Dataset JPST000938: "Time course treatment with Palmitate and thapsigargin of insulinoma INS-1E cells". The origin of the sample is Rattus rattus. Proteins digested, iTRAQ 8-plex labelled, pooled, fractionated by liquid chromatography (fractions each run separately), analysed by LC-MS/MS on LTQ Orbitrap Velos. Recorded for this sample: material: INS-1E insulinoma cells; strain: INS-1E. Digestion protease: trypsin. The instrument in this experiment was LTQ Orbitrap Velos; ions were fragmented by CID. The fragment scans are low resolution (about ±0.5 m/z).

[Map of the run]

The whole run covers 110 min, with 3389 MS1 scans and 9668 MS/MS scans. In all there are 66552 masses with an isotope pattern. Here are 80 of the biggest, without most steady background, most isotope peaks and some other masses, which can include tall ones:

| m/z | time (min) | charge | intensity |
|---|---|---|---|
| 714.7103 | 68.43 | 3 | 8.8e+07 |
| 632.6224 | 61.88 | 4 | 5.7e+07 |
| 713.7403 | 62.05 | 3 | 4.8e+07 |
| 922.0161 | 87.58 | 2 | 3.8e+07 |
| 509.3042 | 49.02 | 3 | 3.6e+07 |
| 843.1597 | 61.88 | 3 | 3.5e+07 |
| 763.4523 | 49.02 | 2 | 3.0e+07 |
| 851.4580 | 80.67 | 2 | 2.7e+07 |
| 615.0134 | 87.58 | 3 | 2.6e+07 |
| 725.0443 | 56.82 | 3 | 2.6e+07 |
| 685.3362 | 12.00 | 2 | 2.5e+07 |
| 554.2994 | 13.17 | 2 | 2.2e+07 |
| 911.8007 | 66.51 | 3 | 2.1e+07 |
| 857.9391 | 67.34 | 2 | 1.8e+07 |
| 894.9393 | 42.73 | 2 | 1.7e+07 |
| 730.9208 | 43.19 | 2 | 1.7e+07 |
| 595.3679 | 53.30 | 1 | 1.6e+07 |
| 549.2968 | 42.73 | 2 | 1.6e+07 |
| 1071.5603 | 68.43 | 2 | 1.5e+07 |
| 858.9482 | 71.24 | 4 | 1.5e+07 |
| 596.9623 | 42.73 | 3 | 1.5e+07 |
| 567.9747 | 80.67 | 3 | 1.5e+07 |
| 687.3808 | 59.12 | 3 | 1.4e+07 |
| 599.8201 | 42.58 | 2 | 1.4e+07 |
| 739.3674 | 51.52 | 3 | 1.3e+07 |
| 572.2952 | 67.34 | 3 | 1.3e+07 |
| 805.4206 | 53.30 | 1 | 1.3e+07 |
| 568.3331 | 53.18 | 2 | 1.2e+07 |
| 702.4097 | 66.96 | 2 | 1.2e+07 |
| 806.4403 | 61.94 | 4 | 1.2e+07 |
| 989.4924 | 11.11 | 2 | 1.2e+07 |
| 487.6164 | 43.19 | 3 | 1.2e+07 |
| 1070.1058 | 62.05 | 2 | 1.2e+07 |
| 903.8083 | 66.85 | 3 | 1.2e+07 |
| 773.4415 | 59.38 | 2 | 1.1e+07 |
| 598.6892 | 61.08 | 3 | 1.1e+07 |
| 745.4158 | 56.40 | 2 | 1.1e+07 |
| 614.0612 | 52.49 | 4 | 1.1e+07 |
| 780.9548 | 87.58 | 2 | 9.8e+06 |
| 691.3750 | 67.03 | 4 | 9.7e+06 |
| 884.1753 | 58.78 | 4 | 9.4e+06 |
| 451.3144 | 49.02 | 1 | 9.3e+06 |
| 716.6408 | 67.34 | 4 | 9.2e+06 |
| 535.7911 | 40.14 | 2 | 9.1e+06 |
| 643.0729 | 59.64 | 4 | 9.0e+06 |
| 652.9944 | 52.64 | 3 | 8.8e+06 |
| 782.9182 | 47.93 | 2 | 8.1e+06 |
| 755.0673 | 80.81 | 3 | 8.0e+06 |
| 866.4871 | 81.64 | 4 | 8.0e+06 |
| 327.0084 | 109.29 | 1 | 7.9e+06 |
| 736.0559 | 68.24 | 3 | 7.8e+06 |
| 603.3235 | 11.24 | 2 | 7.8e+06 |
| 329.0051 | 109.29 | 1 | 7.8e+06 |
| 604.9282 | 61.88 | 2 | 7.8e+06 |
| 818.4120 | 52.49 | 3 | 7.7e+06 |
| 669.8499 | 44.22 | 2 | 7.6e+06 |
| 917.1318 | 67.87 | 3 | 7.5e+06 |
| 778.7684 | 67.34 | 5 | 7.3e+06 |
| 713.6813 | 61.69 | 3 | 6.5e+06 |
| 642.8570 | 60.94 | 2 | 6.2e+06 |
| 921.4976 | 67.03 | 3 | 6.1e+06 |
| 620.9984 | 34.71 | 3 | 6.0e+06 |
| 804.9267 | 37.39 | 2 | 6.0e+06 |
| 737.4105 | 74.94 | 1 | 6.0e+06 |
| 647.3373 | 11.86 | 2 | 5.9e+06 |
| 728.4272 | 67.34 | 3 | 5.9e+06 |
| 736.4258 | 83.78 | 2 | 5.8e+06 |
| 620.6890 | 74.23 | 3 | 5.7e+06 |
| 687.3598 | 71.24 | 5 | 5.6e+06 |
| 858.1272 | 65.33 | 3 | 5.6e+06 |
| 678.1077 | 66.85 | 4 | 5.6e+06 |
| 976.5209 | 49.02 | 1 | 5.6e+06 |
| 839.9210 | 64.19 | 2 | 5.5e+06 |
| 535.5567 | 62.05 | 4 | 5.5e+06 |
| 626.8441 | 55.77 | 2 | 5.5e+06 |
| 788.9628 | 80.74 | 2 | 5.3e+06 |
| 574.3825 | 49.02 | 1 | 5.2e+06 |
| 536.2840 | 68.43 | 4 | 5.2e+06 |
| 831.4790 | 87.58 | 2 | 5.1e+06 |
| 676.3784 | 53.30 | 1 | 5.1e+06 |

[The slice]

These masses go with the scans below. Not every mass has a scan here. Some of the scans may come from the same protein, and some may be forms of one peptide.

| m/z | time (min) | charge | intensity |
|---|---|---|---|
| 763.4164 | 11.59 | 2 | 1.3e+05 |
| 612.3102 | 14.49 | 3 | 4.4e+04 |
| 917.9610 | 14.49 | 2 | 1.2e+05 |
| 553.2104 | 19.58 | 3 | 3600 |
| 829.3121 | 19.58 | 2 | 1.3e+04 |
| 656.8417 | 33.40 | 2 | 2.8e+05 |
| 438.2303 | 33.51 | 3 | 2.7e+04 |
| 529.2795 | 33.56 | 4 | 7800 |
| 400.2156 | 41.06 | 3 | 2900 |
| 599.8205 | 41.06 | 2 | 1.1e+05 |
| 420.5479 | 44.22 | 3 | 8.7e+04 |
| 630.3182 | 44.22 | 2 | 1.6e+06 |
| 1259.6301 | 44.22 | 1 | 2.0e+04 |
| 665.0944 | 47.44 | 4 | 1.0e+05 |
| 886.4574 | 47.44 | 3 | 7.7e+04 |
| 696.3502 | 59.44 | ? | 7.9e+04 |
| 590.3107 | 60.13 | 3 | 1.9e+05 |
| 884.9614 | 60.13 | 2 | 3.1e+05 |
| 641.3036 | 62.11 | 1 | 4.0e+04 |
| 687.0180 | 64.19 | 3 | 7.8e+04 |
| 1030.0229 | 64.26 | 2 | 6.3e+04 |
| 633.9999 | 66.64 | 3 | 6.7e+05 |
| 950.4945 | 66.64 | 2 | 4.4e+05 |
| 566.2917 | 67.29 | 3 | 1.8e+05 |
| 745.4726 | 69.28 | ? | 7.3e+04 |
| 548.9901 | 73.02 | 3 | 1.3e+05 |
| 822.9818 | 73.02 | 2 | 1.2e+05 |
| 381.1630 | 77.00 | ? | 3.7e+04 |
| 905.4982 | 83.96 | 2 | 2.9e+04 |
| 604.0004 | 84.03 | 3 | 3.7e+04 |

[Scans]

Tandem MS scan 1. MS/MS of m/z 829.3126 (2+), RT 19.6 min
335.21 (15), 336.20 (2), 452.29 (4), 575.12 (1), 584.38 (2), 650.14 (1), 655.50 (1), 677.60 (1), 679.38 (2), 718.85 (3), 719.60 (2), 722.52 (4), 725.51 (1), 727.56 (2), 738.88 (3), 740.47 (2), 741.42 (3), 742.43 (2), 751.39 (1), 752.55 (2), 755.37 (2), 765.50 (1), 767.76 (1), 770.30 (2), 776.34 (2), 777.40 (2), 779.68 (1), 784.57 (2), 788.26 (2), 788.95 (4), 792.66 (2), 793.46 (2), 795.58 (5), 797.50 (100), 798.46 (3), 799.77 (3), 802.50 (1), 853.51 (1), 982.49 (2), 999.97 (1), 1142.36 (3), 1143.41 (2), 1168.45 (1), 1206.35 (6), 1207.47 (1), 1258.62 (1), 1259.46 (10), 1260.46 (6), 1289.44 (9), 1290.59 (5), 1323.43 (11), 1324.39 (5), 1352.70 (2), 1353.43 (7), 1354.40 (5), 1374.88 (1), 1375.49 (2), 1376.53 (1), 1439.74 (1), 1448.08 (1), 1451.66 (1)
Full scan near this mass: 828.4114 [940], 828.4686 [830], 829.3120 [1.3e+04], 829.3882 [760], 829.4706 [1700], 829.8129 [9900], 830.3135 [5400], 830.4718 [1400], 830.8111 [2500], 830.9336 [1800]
Rank 1: (itraq8)-FC(cam)EM(ox)C(cam)C(cam)DC(cam)R (high)
Assignments:
335.21	y2
452.29	b1
741.42	b3
742.43	b3 M+1
1206.35	y8
1207.47	y8 M+1
1323.43	b7
1324.39	b7 M+1

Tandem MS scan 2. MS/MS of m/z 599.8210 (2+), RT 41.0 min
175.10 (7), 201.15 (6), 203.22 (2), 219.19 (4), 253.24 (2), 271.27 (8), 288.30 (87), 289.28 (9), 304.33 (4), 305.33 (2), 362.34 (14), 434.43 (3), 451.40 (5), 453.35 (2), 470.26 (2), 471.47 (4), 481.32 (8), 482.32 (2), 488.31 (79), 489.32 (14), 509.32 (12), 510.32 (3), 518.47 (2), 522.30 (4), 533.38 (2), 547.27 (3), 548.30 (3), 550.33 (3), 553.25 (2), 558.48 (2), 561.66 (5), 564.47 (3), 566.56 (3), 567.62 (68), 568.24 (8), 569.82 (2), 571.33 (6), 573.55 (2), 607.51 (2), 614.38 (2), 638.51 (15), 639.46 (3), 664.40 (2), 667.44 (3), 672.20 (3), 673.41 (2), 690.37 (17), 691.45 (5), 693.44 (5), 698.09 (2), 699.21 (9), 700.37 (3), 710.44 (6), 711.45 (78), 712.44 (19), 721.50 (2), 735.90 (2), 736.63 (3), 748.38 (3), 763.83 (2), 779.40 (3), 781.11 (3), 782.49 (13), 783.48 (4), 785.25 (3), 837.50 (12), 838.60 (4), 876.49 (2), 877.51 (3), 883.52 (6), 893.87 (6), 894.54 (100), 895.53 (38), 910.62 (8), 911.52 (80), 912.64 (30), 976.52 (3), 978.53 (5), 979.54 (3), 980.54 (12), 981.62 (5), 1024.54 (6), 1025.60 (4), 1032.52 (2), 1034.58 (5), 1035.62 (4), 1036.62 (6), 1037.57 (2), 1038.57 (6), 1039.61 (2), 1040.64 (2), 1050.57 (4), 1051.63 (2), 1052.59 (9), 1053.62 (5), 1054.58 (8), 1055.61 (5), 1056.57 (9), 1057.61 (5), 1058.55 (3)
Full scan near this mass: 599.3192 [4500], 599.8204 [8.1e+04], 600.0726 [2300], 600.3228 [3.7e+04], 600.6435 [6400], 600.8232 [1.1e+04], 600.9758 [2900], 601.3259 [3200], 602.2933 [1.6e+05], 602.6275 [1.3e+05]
Rank 1: (itraq8)-GFSDAEIR (very high)
Assignments:
175.10	y1
271.27	y2-NH3
288.30	y2
362.34	b1
481.32	a2
488.31	y4
489.32	y4 M+1
509.32	b2
510.32	b2 M+1
690.37	y6
691.45	y6 M+1
693.44	b4-H2O
711.45	b4
712.44	b4 M+1
782.49	b5
783.48	b5 M+1
837.50	y7
838.60	y7 M+1
911.52	b6
912.64	b6 M+1
1024.54	b7
1025.60	b7 M+1

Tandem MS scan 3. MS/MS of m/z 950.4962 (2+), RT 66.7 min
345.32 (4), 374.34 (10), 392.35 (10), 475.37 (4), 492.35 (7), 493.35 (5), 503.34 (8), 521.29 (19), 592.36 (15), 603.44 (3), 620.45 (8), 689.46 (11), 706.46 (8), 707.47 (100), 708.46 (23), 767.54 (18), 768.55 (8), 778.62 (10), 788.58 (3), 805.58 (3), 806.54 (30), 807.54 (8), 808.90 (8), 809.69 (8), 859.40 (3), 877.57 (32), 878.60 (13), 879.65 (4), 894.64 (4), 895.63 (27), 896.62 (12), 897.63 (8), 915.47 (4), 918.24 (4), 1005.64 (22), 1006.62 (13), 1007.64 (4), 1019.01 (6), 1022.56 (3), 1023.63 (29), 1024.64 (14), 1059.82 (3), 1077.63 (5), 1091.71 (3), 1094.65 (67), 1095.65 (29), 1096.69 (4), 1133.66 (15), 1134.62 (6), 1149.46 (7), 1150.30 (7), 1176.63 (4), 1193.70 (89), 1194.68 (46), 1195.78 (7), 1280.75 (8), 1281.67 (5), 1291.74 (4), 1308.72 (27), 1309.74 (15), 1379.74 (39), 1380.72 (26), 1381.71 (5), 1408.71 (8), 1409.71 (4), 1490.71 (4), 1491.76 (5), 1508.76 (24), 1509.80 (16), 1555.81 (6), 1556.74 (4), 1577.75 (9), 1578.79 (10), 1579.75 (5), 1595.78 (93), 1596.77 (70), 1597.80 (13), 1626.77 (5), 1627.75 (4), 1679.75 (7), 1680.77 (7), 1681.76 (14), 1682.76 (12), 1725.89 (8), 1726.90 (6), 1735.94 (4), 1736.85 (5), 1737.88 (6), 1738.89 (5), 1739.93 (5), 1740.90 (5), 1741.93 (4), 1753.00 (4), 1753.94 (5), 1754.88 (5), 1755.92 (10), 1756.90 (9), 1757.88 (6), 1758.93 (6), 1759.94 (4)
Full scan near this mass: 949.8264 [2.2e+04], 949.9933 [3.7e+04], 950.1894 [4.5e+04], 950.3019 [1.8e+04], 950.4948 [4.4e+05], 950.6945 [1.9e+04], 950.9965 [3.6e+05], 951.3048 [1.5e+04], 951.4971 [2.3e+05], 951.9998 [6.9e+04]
Rank 1: (itraq8)-SEADVAQQFQFAVR (very high)
Assignments:
345.32	y3
392.35	b1
475.37	y4-NH3
492.35	y4
503.34	b2-H2O
521.29	b2
592.36	b3
603.44	y5-NH3
620.45	y5
689.46	b4-H2O
707.47	b4
708.46	b4 M+1
767.54	y6
768.55	y6 M+1
788.58	b5-H2O
806.54	b5
807.54	b5 M+1
877.57	b6
878.60	b6 M+1
895.63	y7
896.62	y7 M+1
1005.64	b7
1023.63	y8
1024.64	y8 M+1
1077.63	y9-NH3
1094.65	y9
1095.65	y9 M+1
1133.66	b8
1134.62	b8 M+1
1176.63	y10-NH3
1193.70	y10
1194.68	y10 M+1
1280.75	b9
1281.67	b9 M+1
1291.74	y11-NH3
1308.72	y11
1309.74	y11 M+1
1379.74	y12
1380.72	y12 M+1
1408.71	b10
1409.71	b10 M+1
1491.76	y13-NH3
1508.76	y13
1509.80	y13 M+1
1555.81	b11
1556.74	b11 M+1
1626.77	b12
1627.75	b12 M+1
1725.89	b13
1726.90	b13 M+1

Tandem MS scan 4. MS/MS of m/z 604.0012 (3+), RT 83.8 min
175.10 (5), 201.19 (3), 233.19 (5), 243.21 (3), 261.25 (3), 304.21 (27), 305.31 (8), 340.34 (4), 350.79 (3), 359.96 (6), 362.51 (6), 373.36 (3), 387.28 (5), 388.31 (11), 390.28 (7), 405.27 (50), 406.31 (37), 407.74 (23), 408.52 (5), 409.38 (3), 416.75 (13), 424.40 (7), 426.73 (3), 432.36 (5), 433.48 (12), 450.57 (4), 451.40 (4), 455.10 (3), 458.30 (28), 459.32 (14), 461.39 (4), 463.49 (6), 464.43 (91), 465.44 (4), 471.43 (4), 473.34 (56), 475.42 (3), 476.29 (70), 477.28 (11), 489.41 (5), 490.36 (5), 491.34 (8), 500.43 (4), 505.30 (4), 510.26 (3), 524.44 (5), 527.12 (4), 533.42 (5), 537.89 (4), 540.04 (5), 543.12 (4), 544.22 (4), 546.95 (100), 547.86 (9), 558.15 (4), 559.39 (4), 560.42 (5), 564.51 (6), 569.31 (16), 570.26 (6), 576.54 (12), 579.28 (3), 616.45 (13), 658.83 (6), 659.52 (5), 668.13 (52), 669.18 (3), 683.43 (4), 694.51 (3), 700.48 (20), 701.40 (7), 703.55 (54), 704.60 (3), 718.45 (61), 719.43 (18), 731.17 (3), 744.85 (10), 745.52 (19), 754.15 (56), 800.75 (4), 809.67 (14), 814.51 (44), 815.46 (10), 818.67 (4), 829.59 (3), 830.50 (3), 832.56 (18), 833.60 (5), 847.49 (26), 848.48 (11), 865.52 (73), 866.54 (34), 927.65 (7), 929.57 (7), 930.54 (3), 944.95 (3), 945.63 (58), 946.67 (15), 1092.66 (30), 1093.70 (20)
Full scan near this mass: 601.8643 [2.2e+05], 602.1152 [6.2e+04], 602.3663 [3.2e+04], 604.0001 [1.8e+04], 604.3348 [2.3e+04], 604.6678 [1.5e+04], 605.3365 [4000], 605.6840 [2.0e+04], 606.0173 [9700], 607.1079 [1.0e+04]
Rank 1: (itraq8)-TPIESLFIEATER (very high)
Assignments:
175.10	y1
304.21	y2
387.28	y3-H2O
388.31	y3-NH3
405.27	y3
433.48	y7^2
458.30	y4-H2O
464.43	b6-H2O^2
473.34	b6^2
475.42	a2
476.29	y4
477.28	y4 M+1
533.42	y9^2
546.95	b7^2
616.45	b3
668.13	b9^2
718.45	y6
719.43	y6 M+1
745.52	b4
754.15	b11^2
809.67	b12-H2O^2
814.51	b5-H2O
815.46	b5-H2O M+1
832.56	b5
833.60	b5 M+1
847.49	y7-H2O
848.48	y7-H2O M+1
865.52	y7
866.54	y7 M+1
927.65	b6-H2O
945.63	b6
946.67	b6 M+1
1092.66	b7
1093.70	b7 M+1

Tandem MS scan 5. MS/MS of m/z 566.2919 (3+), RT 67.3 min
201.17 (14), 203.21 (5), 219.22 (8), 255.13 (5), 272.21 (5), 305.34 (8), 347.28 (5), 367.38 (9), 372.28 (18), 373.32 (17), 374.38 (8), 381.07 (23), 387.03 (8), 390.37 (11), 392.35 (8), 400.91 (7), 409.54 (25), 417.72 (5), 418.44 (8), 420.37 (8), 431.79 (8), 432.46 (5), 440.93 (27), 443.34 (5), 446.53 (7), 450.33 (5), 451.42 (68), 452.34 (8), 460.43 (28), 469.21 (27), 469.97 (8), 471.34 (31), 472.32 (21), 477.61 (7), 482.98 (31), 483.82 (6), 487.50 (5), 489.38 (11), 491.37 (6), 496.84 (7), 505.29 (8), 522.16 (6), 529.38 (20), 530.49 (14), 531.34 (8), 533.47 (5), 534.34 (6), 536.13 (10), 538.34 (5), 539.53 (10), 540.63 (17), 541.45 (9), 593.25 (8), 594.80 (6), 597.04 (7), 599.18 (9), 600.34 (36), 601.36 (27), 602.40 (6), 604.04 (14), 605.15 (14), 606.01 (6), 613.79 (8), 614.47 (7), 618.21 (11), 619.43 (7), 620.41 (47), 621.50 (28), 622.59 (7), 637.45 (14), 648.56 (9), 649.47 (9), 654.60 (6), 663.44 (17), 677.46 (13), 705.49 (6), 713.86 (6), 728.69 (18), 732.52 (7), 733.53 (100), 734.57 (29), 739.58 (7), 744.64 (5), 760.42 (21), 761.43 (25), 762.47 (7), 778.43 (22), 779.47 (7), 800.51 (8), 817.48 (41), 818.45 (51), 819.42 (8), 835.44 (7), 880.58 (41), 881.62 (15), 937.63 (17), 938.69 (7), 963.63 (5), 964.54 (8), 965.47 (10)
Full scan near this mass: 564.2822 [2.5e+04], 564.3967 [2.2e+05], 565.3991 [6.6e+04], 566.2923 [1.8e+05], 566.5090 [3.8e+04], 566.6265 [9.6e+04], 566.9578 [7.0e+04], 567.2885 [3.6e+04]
Rank 1: unknown

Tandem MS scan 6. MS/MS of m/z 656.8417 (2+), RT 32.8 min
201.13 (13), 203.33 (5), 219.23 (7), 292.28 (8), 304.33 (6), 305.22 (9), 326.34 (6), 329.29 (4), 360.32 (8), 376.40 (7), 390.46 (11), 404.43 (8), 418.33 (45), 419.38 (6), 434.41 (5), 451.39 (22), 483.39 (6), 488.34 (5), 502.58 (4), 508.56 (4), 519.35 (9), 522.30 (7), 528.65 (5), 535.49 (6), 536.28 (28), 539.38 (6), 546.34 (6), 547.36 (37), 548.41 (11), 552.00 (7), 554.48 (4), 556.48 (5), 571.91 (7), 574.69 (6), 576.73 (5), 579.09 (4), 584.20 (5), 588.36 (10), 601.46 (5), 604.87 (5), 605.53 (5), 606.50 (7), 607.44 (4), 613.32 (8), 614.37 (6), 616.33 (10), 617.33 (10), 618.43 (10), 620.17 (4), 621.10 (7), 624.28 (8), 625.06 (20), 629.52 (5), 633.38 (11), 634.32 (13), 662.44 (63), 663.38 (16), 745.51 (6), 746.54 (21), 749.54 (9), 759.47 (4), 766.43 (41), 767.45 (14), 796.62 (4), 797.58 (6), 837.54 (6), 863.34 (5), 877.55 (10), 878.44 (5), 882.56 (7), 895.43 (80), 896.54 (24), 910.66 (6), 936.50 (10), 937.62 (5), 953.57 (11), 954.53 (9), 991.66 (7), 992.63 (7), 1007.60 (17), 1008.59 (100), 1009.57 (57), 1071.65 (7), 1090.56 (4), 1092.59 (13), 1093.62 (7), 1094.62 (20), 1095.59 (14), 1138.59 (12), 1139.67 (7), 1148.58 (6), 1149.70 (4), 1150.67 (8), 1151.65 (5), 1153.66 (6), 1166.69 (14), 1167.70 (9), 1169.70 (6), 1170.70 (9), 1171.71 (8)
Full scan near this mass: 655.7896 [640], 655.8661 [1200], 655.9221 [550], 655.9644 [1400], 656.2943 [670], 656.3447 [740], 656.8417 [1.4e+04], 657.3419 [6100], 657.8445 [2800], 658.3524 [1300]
Rank 1: (itraq8)-LEDYQANR (very high)
Assignments:
360.32	y3
390.46	a1
418.33	b1
419.38	b1 M+1
488.34	y4
519.35	a2
547.36	b2
548.41	b2 M+1
633.38	y5-H2O
634.32	a3 or y5-NH3
662.44	b3
663.38	b3 M+1
766.43	y6
767.45	y6 M+1
895.43	y7
896.54	y7 M+1
936.50	b5-NH3
937.62	b5-NH3 M+1
953.57	b5
1007.60	b6-NH3
1138.59	b7
1139.67	b7 M+1

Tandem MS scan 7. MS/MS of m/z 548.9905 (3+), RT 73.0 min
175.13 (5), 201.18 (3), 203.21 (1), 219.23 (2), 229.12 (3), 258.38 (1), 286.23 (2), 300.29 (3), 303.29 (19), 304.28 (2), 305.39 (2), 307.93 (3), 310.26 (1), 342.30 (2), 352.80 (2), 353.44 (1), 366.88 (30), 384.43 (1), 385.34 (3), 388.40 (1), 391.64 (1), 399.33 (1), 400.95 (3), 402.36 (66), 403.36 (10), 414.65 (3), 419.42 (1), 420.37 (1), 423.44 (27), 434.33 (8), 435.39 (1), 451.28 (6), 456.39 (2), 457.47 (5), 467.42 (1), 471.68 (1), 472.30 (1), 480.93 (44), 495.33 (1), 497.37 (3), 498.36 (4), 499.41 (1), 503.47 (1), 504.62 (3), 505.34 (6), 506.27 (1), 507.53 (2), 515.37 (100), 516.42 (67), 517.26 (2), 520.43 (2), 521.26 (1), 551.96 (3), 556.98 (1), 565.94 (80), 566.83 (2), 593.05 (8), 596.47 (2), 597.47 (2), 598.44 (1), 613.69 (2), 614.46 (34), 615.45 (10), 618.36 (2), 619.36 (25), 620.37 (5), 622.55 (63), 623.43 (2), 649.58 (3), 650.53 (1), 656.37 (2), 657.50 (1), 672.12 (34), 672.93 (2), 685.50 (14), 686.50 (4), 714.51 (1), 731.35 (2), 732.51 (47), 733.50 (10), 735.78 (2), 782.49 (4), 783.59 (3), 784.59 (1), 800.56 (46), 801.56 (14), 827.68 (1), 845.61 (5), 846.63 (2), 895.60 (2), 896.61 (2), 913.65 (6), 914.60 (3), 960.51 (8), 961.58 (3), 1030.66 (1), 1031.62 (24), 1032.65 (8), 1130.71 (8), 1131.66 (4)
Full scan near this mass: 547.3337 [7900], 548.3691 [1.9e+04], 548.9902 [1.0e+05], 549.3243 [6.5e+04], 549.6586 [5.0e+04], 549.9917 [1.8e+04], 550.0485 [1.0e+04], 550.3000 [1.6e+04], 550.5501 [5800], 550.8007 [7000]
Rank 1: (itraq8)-EANLLN(deam)AVIVQR (very high)
Assignments:
175.13	y1
286.23	y2-NH3
303.29	y2
307.93	y5^2
366.88	b4^2
385.34	y3-NH3
400.95	y7^2
402.36	y3
403.36	y3 M+1
423.44	b5^2
434.33	b1
435.39	b1 M+1
457.47	y8^2
480.93	b6^2
497.37	y4-H2O
498.36	y4-NH3
499.41	y4-NH3 M+1
505.34	b2
506.27	b2 M+1
515.37	y4
565.94	b8^2
614.46	y5
615.45	y5 M+1
619.36	b3
620.37	b3 M+1
622.55	b9^2
672.12	b10^2
685.50	y6
686.50	y6 M+1
732.51	b4
733.50	b4 M+1
800.56	y7
801.56	y7 M+1
845.61	b5
846.63	b5 M+1
913.65	y8
914.60	y8 M+1
960.51	b6
961.58	b6 M+1
1031.62	b7
1032.65	b7 M+1
1130.71	b8
1131.66	b8 M+1

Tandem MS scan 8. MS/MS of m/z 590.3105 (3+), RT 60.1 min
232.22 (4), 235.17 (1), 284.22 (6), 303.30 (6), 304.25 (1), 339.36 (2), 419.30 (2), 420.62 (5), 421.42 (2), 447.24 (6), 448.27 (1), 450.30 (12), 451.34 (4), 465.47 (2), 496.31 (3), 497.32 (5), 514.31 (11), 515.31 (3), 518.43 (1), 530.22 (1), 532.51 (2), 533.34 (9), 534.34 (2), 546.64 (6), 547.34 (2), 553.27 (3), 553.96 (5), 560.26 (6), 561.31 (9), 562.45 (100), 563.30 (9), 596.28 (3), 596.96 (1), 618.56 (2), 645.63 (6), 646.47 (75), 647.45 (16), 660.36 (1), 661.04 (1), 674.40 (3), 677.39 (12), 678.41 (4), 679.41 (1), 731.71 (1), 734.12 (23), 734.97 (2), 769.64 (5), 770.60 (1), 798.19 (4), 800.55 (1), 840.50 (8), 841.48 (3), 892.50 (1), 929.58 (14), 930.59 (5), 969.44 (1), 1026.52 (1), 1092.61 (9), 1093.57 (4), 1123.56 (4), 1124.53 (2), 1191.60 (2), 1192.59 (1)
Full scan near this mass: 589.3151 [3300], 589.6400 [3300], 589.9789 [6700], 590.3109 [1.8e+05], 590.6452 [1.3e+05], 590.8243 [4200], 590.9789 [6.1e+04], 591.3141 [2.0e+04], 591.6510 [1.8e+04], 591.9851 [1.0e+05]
Rank 1: (itraq8)-DLLPGEYVQM(ox)AGR (very high)
Assignments:
232.22	y2
303.30	y3
339.36	y6^2
450.30	y4
451.34	y4 M+1
465.47	b6^2
533.34	b2
534.34	b2 M+1
553.27	y10-H2O^2
560.26	y5-H2O
561.31	y5-NH3
562.45	y10^2
646.47	b3
647.45	b3 M+1
677.39	y6
678.41	y6 M+1
734.12	b10^2
769.64	b11^2
798.19	b12^2
800.55	b5
840.50	y7
841.48	y7 M+1
929.58	b6
930.59	b6 M+1
1026.52	y9
1092.61	b7
1093.57	b7 M+1
1123.56	y10
1124.53	y10 M+1
1191.60	b8
1192.59	b8 M+1

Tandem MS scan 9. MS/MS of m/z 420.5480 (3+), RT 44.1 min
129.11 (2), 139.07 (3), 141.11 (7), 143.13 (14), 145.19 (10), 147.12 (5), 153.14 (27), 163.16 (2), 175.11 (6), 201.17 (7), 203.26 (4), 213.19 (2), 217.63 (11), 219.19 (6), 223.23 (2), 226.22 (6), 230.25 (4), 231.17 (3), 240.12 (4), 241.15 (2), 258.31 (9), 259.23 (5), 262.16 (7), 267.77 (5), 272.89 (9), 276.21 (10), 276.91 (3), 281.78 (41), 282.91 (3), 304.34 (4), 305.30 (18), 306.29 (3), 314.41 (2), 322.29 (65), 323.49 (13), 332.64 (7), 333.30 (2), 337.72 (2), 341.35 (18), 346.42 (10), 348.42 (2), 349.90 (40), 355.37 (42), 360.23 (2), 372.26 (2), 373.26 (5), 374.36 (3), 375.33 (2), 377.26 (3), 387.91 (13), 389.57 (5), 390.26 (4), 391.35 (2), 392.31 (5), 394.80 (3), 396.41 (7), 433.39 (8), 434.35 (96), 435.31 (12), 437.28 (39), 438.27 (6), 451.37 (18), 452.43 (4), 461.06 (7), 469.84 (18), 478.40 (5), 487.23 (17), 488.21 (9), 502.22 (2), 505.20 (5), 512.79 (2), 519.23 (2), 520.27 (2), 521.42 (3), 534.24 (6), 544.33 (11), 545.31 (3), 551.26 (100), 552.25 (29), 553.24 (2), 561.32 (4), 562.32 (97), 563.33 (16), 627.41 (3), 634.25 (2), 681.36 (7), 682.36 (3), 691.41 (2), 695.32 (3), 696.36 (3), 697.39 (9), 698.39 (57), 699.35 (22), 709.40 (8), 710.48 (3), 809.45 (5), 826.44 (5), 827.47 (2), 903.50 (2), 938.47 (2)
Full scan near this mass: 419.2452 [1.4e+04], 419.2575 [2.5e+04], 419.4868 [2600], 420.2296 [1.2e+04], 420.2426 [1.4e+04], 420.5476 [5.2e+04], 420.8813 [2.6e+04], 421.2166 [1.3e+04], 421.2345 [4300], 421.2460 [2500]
Rank 1: (itraq8)-EQFNDFR (very high)
Assignments:
175.11	y1
276.21	y4^2
281.78	b2^2
305.30	y2-NH3
322.29	y2
349.90	y5^2
355.37	b3^2
434.35	b1
435.31	b1 M+1
437.28	y3
438.27	y3 M+1
469.84	b5^2
544.33	b2-H2O
551.26	y4
552.25	y4 M+1
562.32	b2
563.33	b2 M+1
698.39	y5
699.35	y5 M+1
709.40	b3
710.48	b3 M+1
826.44	y6
827.47	y6 M+1
938.47	b5

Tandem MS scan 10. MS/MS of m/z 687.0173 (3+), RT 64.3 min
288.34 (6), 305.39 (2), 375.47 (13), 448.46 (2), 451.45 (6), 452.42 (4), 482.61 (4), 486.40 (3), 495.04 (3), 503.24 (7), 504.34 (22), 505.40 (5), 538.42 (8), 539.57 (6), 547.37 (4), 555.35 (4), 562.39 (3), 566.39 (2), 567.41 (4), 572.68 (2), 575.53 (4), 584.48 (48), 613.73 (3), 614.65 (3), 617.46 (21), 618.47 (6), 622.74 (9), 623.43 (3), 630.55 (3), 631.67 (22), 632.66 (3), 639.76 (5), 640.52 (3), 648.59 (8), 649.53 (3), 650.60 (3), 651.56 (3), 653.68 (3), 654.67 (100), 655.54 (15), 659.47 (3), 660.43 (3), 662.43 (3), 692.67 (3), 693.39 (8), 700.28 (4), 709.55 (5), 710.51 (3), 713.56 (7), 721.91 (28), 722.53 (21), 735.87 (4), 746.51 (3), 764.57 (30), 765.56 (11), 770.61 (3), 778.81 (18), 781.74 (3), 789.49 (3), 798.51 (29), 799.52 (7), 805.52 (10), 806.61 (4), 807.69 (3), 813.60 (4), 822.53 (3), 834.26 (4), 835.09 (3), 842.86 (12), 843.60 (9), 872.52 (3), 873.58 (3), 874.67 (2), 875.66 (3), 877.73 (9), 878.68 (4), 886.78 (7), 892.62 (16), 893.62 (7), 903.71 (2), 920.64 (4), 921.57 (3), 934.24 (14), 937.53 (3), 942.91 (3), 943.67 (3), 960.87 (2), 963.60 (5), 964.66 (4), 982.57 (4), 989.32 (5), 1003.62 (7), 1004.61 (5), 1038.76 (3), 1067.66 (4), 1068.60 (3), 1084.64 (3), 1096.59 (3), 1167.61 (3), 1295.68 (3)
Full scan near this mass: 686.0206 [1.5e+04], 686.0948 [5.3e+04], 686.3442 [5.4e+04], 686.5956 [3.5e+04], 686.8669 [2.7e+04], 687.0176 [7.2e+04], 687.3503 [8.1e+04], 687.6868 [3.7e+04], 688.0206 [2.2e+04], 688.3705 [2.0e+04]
Rank 1: (itraq8)-SYQDPSNAQFLESIR (very high)
Assignments:
288.34	y2
375.47	y3
486.40	y4-H2O
504.34	y4
505.40	y4 M+1
538.42	b2-NH3
555.35	b2
584.48	b8^2
617.46	y5
618.47	y5 M+1
631.67	y11^2
648.59	b9^2
721.91	b10^2
746.51	y6-H2O
764.57	y6
765.56	y6 M+1
778.81	b11^2
798.51	b4
799.52	b4 M+1
842.86	b12^2
877.73	b13-H2O^2
892.62	y7
893.62	y7 M+1
934.24	b14-H2O^2
963.60	y8
982.57	b6
1096.59	b7
1167.61	b8
1295.68	b9

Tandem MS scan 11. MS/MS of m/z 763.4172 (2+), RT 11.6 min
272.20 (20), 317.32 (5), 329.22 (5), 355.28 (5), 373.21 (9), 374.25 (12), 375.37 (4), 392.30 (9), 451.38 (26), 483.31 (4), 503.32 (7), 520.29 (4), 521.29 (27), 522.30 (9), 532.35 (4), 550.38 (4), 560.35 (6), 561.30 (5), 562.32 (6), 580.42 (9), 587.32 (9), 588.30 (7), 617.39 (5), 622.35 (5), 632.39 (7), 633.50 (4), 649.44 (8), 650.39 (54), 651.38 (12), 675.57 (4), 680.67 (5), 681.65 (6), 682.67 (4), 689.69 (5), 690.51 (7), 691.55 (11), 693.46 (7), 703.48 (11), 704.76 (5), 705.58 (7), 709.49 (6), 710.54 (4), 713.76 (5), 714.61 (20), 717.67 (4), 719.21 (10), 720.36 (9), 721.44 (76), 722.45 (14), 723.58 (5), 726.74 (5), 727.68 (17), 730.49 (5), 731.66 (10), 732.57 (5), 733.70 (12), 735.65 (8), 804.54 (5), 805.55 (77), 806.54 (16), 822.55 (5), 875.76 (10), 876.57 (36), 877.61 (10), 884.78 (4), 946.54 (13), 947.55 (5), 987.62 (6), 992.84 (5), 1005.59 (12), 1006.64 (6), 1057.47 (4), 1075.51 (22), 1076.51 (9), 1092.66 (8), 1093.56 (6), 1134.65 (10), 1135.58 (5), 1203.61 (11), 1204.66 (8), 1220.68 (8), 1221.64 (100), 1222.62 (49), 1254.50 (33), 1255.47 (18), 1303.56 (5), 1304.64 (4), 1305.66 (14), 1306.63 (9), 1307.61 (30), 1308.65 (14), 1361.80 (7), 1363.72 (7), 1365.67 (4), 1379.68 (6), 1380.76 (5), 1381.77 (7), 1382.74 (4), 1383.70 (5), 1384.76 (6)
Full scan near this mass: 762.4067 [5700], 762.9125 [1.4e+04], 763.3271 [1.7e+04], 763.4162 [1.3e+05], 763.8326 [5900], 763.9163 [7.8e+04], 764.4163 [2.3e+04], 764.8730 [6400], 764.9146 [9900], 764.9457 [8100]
Rank 1: (itraq8)-SEEAPQEK(itraq8) (very high)
Assignments:
392.30	b1
451.38	y1
521.29	b2
522.30	b2 M+1
562.32	y2-H2O
580.42	y2
622.35	a3
632.39	b3-H2O
650.39	b3
651.38	b3 M+1
690.51	y3-H2O
691.55	y3-NH3
693.46	a4
703.48	b4-H2O
721.44	b4
722.45	b4 M+1
805.55	y4
806.54	y4 M+1
876.57	y5
877.61	y5 M+1
946.54	b6
947.55	b6 M+1
987.62	y6-H2O
1005.59	y6
1006.64	y6 M+1
1057.47	b7-H2O
1075.51	b7
1076.51	b7 M+1
1134.65	y7
1135.58	y7 M+1

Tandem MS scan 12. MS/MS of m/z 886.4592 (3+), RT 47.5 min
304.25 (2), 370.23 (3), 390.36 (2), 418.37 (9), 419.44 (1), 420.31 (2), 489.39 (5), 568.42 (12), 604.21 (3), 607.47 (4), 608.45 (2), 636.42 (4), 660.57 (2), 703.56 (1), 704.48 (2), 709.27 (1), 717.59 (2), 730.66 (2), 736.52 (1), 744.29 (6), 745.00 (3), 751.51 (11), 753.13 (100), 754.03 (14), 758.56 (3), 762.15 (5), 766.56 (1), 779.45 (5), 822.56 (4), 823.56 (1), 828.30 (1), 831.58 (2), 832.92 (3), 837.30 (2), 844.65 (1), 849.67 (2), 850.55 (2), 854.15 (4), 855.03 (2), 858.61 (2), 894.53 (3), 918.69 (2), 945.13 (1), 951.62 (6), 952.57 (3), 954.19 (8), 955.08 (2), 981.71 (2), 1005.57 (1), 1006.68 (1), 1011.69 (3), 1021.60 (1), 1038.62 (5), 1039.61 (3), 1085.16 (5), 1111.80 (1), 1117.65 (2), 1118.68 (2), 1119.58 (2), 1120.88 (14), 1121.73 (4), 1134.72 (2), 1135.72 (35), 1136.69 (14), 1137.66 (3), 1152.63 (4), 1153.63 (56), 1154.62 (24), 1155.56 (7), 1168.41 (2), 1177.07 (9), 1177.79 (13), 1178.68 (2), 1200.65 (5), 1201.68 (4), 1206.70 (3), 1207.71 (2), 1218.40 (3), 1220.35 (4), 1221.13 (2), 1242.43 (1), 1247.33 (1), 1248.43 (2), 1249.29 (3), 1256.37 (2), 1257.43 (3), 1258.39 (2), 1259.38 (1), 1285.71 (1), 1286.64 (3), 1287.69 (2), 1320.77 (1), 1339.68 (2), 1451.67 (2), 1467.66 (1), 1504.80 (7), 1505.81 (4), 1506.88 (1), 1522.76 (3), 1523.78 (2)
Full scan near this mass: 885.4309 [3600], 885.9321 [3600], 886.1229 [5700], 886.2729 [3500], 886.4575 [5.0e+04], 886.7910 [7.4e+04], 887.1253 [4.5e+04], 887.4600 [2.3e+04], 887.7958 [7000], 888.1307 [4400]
Rank 1: (itraq8)-IAFDAESDPSNAPGSGTEK(itraq8)R (very high)
Assignments:
418.37	b1
419.44	b1 M+1
489.39	b2
568.42	y8^2
607.47	y2
636.42	b3
751.51	b4
753.13	y12^2
762.15	b12^2
822.56	b5
823.56	b5 M+1
854.15	y14^2
894.53	y5
951.62	b6
954.19	y16^2
1011.69	y17^2
1085.16	y18^2
1120.88	y19^2
1135.72	y8
1136.69	y8 M+1
1153.63	b8
1154.62	b8 M+1
1206.70	y9
1207.71	y9 M+1
1320.77	y10
1522.76	b12
1523.78	b12 M+1

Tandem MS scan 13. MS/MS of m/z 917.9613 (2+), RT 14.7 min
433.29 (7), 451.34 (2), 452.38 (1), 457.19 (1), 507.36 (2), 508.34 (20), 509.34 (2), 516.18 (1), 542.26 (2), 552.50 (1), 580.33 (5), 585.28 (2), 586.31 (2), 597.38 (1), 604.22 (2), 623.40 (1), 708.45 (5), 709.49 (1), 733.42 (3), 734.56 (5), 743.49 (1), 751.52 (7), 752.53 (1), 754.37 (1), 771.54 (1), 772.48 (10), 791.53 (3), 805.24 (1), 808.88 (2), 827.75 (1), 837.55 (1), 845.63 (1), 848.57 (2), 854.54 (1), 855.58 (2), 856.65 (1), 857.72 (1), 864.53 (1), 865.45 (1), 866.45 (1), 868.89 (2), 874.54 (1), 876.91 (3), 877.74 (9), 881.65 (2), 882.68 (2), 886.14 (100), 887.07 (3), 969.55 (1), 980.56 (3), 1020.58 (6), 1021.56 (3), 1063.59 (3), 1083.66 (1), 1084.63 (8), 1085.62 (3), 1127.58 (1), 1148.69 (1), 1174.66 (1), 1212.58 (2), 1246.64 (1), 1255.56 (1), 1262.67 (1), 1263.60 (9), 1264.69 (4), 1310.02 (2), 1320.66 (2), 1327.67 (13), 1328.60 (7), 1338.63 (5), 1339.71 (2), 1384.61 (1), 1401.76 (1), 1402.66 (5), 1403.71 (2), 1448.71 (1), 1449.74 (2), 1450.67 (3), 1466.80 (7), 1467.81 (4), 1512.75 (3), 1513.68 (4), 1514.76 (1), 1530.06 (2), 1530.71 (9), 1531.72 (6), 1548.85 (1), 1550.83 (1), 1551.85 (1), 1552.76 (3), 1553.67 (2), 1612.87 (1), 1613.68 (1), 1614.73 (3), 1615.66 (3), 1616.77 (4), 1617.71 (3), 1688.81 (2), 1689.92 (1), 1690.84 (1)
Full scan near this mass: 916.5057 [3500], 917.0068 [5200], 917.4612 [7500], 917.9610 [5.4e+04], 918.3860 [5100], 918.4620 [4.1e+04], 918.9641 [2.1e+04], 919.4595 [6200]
Rank 1: (itraq8)-QFQM(ox)NDQDGK(itraq8) (very high)
Assignments:
451.34	y1
508.34	y2
509.34	y2 M+1
580.33	b2
708.45	b3
709.49	b3 M+1
733.42	y4-H2O
751.52	y4
752.53	y4 M+1
855.58	b4
856.65	b4 M+1
980.56	y6
1084.63	b6
1085.62	b6 M+1
1327.67	b8
1328.60	b8 M+1
1402.66	y9
1403.71	y9 M+1

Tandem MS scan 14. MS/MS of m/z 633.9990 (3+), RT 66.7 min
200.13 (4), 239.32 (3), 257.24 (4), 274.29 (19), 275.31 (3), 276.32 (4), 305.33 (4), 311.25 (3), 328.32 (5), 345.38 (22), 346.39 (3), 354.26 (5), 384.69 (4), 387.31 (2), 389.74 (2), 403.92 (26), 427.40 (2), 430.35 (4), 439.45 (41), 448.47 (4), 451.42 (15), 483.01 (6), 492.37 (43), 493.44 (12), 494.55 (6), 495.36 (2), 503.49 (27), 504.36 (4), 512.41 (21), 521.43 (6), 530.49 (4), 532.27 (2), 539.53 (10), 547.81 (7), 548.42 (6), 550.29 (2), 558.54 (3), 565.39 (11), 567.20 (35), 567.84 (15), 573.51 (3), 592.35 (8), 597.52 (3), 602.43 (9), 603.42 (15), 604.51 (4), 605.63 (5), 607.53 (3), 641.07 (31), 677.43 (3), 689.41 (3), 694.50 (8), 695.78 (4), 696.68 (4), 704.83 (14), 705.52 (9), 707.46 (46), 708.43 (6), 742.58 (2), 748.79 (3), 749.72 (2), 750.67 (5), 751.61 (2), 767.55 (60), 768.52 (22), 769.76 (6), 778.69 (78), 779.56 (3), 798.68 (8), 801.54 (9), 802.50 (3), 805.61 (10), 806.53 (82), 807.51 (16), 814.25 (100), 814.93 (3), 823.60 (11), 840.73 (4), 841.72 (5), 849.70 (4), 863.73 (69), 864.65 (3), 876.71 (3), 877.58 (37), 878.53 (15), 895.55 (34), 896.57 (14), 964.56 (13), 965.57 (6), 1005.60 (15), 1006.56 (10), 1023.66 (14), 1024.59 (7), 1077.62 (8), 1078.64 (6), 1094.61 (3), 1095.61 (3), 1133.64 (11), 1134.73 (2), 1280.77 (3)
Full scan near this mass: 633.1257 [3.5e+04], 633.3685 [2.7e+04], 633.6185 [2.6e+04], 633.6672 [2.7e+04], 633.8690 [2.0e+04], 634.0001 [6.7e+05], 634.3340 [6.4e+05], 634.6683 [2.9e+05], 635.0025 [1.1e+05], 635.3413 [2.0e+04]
The same neutral mass as scan 3, at another charge and at about the same time. The peaks in common include that scan's b8, b9, y3, y4, y6, y7, y8 and y9.
Rank 1: (itraq8)-SEADVAQQFQFAVR (very high)
Assignments:
257.24	y2-NH3
274.29	y2
328.32	y3-NH3
345.38	y3
403.92	b5^2
439.45	b6^2 or y7-H2O^2
448.47	y7^2
492.37	y4
493.44	y4 M+1
503.49	b7^2
512.41	y8^2
521.43	b2
567.20	b8^2
592.35	b3
597.52	y10^2
602.43	y5-H2O
603.42	y5-NH3
604.51	y5-NH3 M+1
641.07	b9^2
689.41	b4-H2O
704.83	b10^2
707.46	b4
708.43	b4 M+1
767.55	y6
768.52	y6 M+1
778.69	b11^2
806.53	b5
807.51	b5 M+1
814.25	b12^2
863.73	b13^2
877.58	b6
878.53	b6 M+1
895.55	y7
896.57	y7 M+1
1005.60	b7
1006.56	b7 M+1
1023.66	y8
1024.59	y8 M+1
1094.61	y9
1095.61	y9 M+1
1133.64	b8
1134.73	b8 M+1
1280.77	b9

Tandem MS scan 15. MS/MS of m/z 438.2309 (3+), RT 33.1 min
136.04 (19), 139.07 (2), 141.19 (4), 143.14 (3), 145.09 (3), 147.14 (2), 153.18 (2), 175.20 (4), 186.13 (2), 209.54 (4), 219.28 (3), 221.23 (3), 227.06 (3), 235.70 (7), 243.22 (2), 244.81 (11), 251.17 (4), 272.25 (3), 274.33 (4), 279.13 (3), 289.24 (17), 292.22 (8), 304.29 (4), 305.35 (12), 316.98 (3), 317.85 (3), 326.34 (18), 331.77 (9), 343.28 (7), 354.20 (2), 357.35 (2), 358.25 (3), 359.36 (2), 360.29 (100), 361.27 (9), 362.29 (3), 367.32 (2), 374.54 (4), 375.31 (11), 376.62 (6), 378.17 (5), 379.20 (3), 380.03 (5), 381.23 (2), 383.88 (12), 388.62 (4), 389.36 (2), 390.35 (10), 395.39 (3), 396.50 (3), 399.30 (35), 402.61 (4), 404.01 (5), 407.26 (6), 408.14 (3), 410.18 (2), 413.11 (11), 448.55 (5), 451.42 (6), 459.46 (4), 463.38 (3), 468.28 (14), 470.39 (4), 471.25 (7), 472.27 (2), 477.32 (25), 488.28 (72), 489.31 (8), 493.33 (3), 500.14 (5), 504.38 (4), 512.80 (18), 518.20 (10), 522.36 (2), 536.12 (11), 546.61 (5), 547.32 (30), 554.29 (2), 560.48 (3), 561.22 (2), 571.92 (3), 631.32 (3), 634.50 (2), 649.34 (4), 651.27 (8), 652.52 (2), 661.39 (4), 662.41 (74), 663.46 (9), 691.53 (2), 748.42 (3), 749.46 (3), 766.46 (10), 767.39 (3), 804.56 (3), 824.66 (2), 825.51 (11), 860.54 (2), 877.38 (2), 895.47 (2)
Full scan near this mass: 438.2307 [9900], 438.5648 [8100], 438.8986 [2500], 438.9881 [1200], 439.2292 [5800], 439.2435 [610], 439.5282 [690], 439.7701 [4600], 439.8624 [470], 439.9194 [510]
Same neutral mass as scan 6, in a different charge state and at about the same time. The peaks in common include that scan's b2, b3, y3, y4, y6 and y7.
Rank 1: (itraq8)-LEDYQANR (very high)
Assignments:
136.04	imm Y
175.20	y1
244.81	y4^2
289.24	y2
326.34	y5^2
331.77	b3^2
360.29	y3
361.27	y3 M+1
383.88	y6^2
390.35	a1
413.11	b4^2
468.28	b5-H2O^2
477.32	b5^2
488.28	y4
489.31	y4 M+1
512.80	b6^2
547.32	b2
651.27	y5
662.41	b3
663.46	b3 M+1
766.46	y6
767.39	y6 M+1
825.51	b4
895.47	y7

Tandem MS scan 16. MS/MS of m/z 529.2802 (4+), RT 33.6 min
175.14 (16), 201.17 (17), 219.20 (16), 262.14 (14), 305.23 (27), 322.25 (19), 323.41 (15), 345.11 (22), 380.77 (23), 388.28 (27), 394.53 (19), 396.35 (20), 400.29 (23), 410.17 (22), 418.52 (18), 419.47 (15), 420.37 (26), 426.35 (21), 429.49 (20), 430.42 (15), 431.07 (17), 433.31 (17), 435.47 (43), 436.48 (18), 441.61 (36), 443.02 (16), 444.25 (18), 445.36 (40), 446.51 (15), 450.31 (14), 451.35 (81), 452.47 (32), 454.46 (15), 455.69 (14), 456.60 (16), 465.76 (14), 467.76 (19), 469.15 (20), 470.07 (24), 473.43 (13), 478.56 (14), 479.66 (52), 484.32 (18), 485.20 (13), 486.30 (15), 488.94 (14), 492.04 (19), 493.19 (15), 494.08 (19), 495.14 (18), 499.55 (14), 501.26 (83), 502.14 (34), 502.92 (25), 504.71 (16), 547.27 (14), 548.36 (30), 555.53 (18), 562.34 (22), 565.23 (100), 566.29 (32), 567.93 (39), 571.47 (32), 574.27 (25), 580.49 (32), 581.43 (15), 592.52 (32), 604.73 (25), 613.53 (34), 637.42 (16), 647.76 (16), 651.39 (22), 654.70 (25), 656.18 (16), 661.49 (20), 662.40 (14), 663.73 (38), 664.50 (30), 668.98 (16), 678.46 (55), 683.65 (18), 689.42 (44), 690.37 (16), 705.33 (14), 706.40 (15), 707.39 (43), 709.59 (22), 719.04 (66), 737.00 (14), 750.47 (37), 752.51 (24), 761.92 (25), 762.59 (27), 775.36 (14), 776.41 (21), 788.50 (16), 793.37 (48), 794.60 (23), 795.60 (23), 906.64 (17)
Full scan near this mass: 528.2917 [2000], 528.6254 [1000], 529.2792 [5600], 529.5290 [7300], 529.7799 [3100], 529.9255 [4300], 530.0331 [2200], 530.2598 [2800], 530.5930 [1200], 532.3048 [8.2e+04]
Rank 1: unidentified

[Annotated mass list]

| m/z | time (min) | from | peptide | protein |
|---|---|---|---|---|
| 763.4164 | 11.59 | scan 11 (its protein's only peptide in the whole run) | (itraq8)-SEEAPQEK(itraq8) | Rims2 (rests on one peptide) |
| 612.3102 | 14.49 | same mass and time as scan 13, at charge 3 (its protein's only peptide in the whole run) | (itraq8)-QFQM(ox)NDQDGK(itraq8) | Prrc2b (rests on one peptide) |
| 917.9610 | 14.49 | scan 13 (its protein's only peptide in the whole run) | (itraq8)-QFQM(ox)NDQDGK(itraq8) | Prrc2b (rests on one peptide) |
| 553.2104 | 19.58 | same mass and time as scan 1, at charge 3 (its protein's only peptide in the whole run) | (itraq8)-FC(cam)EM(ox)C(cam)C(cam)DC(cam)R | Ppp4r1 (rests on one peptide) |
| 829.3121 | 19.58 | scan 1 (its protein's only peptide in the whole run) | (itraq8)-FC(cam)EM(ox)C(cam)C(cam)DC(cam)R | Ppp4r1 (rests on one peptide) |
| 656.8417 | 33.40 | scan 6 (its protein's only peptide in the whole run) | (itraq8)-LEDYQANR | Nup98 (rests on one peptide) |
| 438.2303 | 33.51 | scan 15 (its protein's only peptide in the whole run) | (itraq8)-LEDYQANR | Nup98 (rests on one peptide) |
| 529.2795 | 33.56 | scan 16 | unlabelled | - |
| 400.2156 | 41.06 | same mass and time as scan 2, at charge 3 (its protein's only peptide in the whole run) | (itraq8)-GFSDAEIR | Chd1 (rests on one peptide) |
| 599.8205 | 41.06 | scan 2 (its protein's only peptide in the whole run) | (itraq8)-GFSDAEIR | Chd1 (rests on one peptide) |
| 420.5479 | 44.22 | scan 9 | (itraq8)-EQFNDFR | Rcn1 |
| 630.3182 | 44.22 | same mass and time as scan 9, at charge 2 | (itraq8)-EQFNDFR | Rcn1 |
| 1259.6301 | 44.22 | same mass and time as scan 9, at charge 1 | (itraq8)-EQFNDFR | Rcn1 |
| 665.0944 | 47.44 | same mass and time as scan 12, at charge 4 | (itraq8)-IAFDAESDPSNAPGSGTEK(itraq8)R | Elmo2 |
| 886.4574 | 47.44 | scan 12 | (itraq8)-IAFDAESDPSNAPGSGTEK(itraq8)R | Elmo2 |
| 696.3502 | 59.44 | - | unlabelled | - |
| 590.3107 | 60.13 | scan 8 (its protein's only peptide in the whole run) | (itraq8)-DLLPGEYVQM(ox)AGR | Skic2 (rests on one peptide) |
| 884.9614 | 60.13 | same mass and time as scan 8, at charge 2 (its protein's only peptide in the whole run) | (itraq8)-DLLPGEYVQM(ox)AGR | Skic2 (rests on one peptide) |
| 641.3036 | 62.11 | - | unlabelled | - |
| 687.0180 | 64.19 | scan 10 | (itraq8)-SYQDPSNAQFLESIR | Nsfl1c |
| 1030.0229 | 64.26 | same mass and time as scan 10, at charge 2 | (itraq8)-SYQDPSNAQFLESIR | Nsfl1c |
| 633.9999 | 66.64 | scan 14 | (itraq8)-SEADVAQQFQFAVR | Tubgcp3 |
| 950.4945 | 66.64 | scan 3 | (itraq8)-SEADVAQQFQFAVR | Tubgcp3 |
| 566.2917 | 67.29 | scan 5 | unlabelled | - |
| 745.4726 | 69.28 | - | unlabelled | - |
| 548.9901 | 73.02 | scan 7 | (itraq8)-EANLLN(deam)AVIVQR | Nsfl1c |
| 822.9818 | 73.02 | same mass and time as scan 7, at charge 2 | (itraq8)-EANLLN(deam)AVIVQR | Nsfl1c |
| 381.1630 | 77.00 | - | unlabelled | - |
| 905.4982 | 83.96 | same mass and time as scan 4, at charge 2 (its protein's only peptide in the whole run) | (itraq8)-TPIESLFIEATER | Myo9b (rests on one peptide) |
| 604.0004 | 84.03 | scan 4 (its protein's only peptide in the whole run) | (itraq8)-TPIESLFIEATER | Myo9b (rests on one peptide) |

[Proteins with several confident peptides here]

- Scans 7 and 10: 2 peptides of NSFL1 cofactor p47 (Nsfl1c, O35987, Rattus norvegicus). These scans cover residues 200-214 and 357-368 of its 370 residues.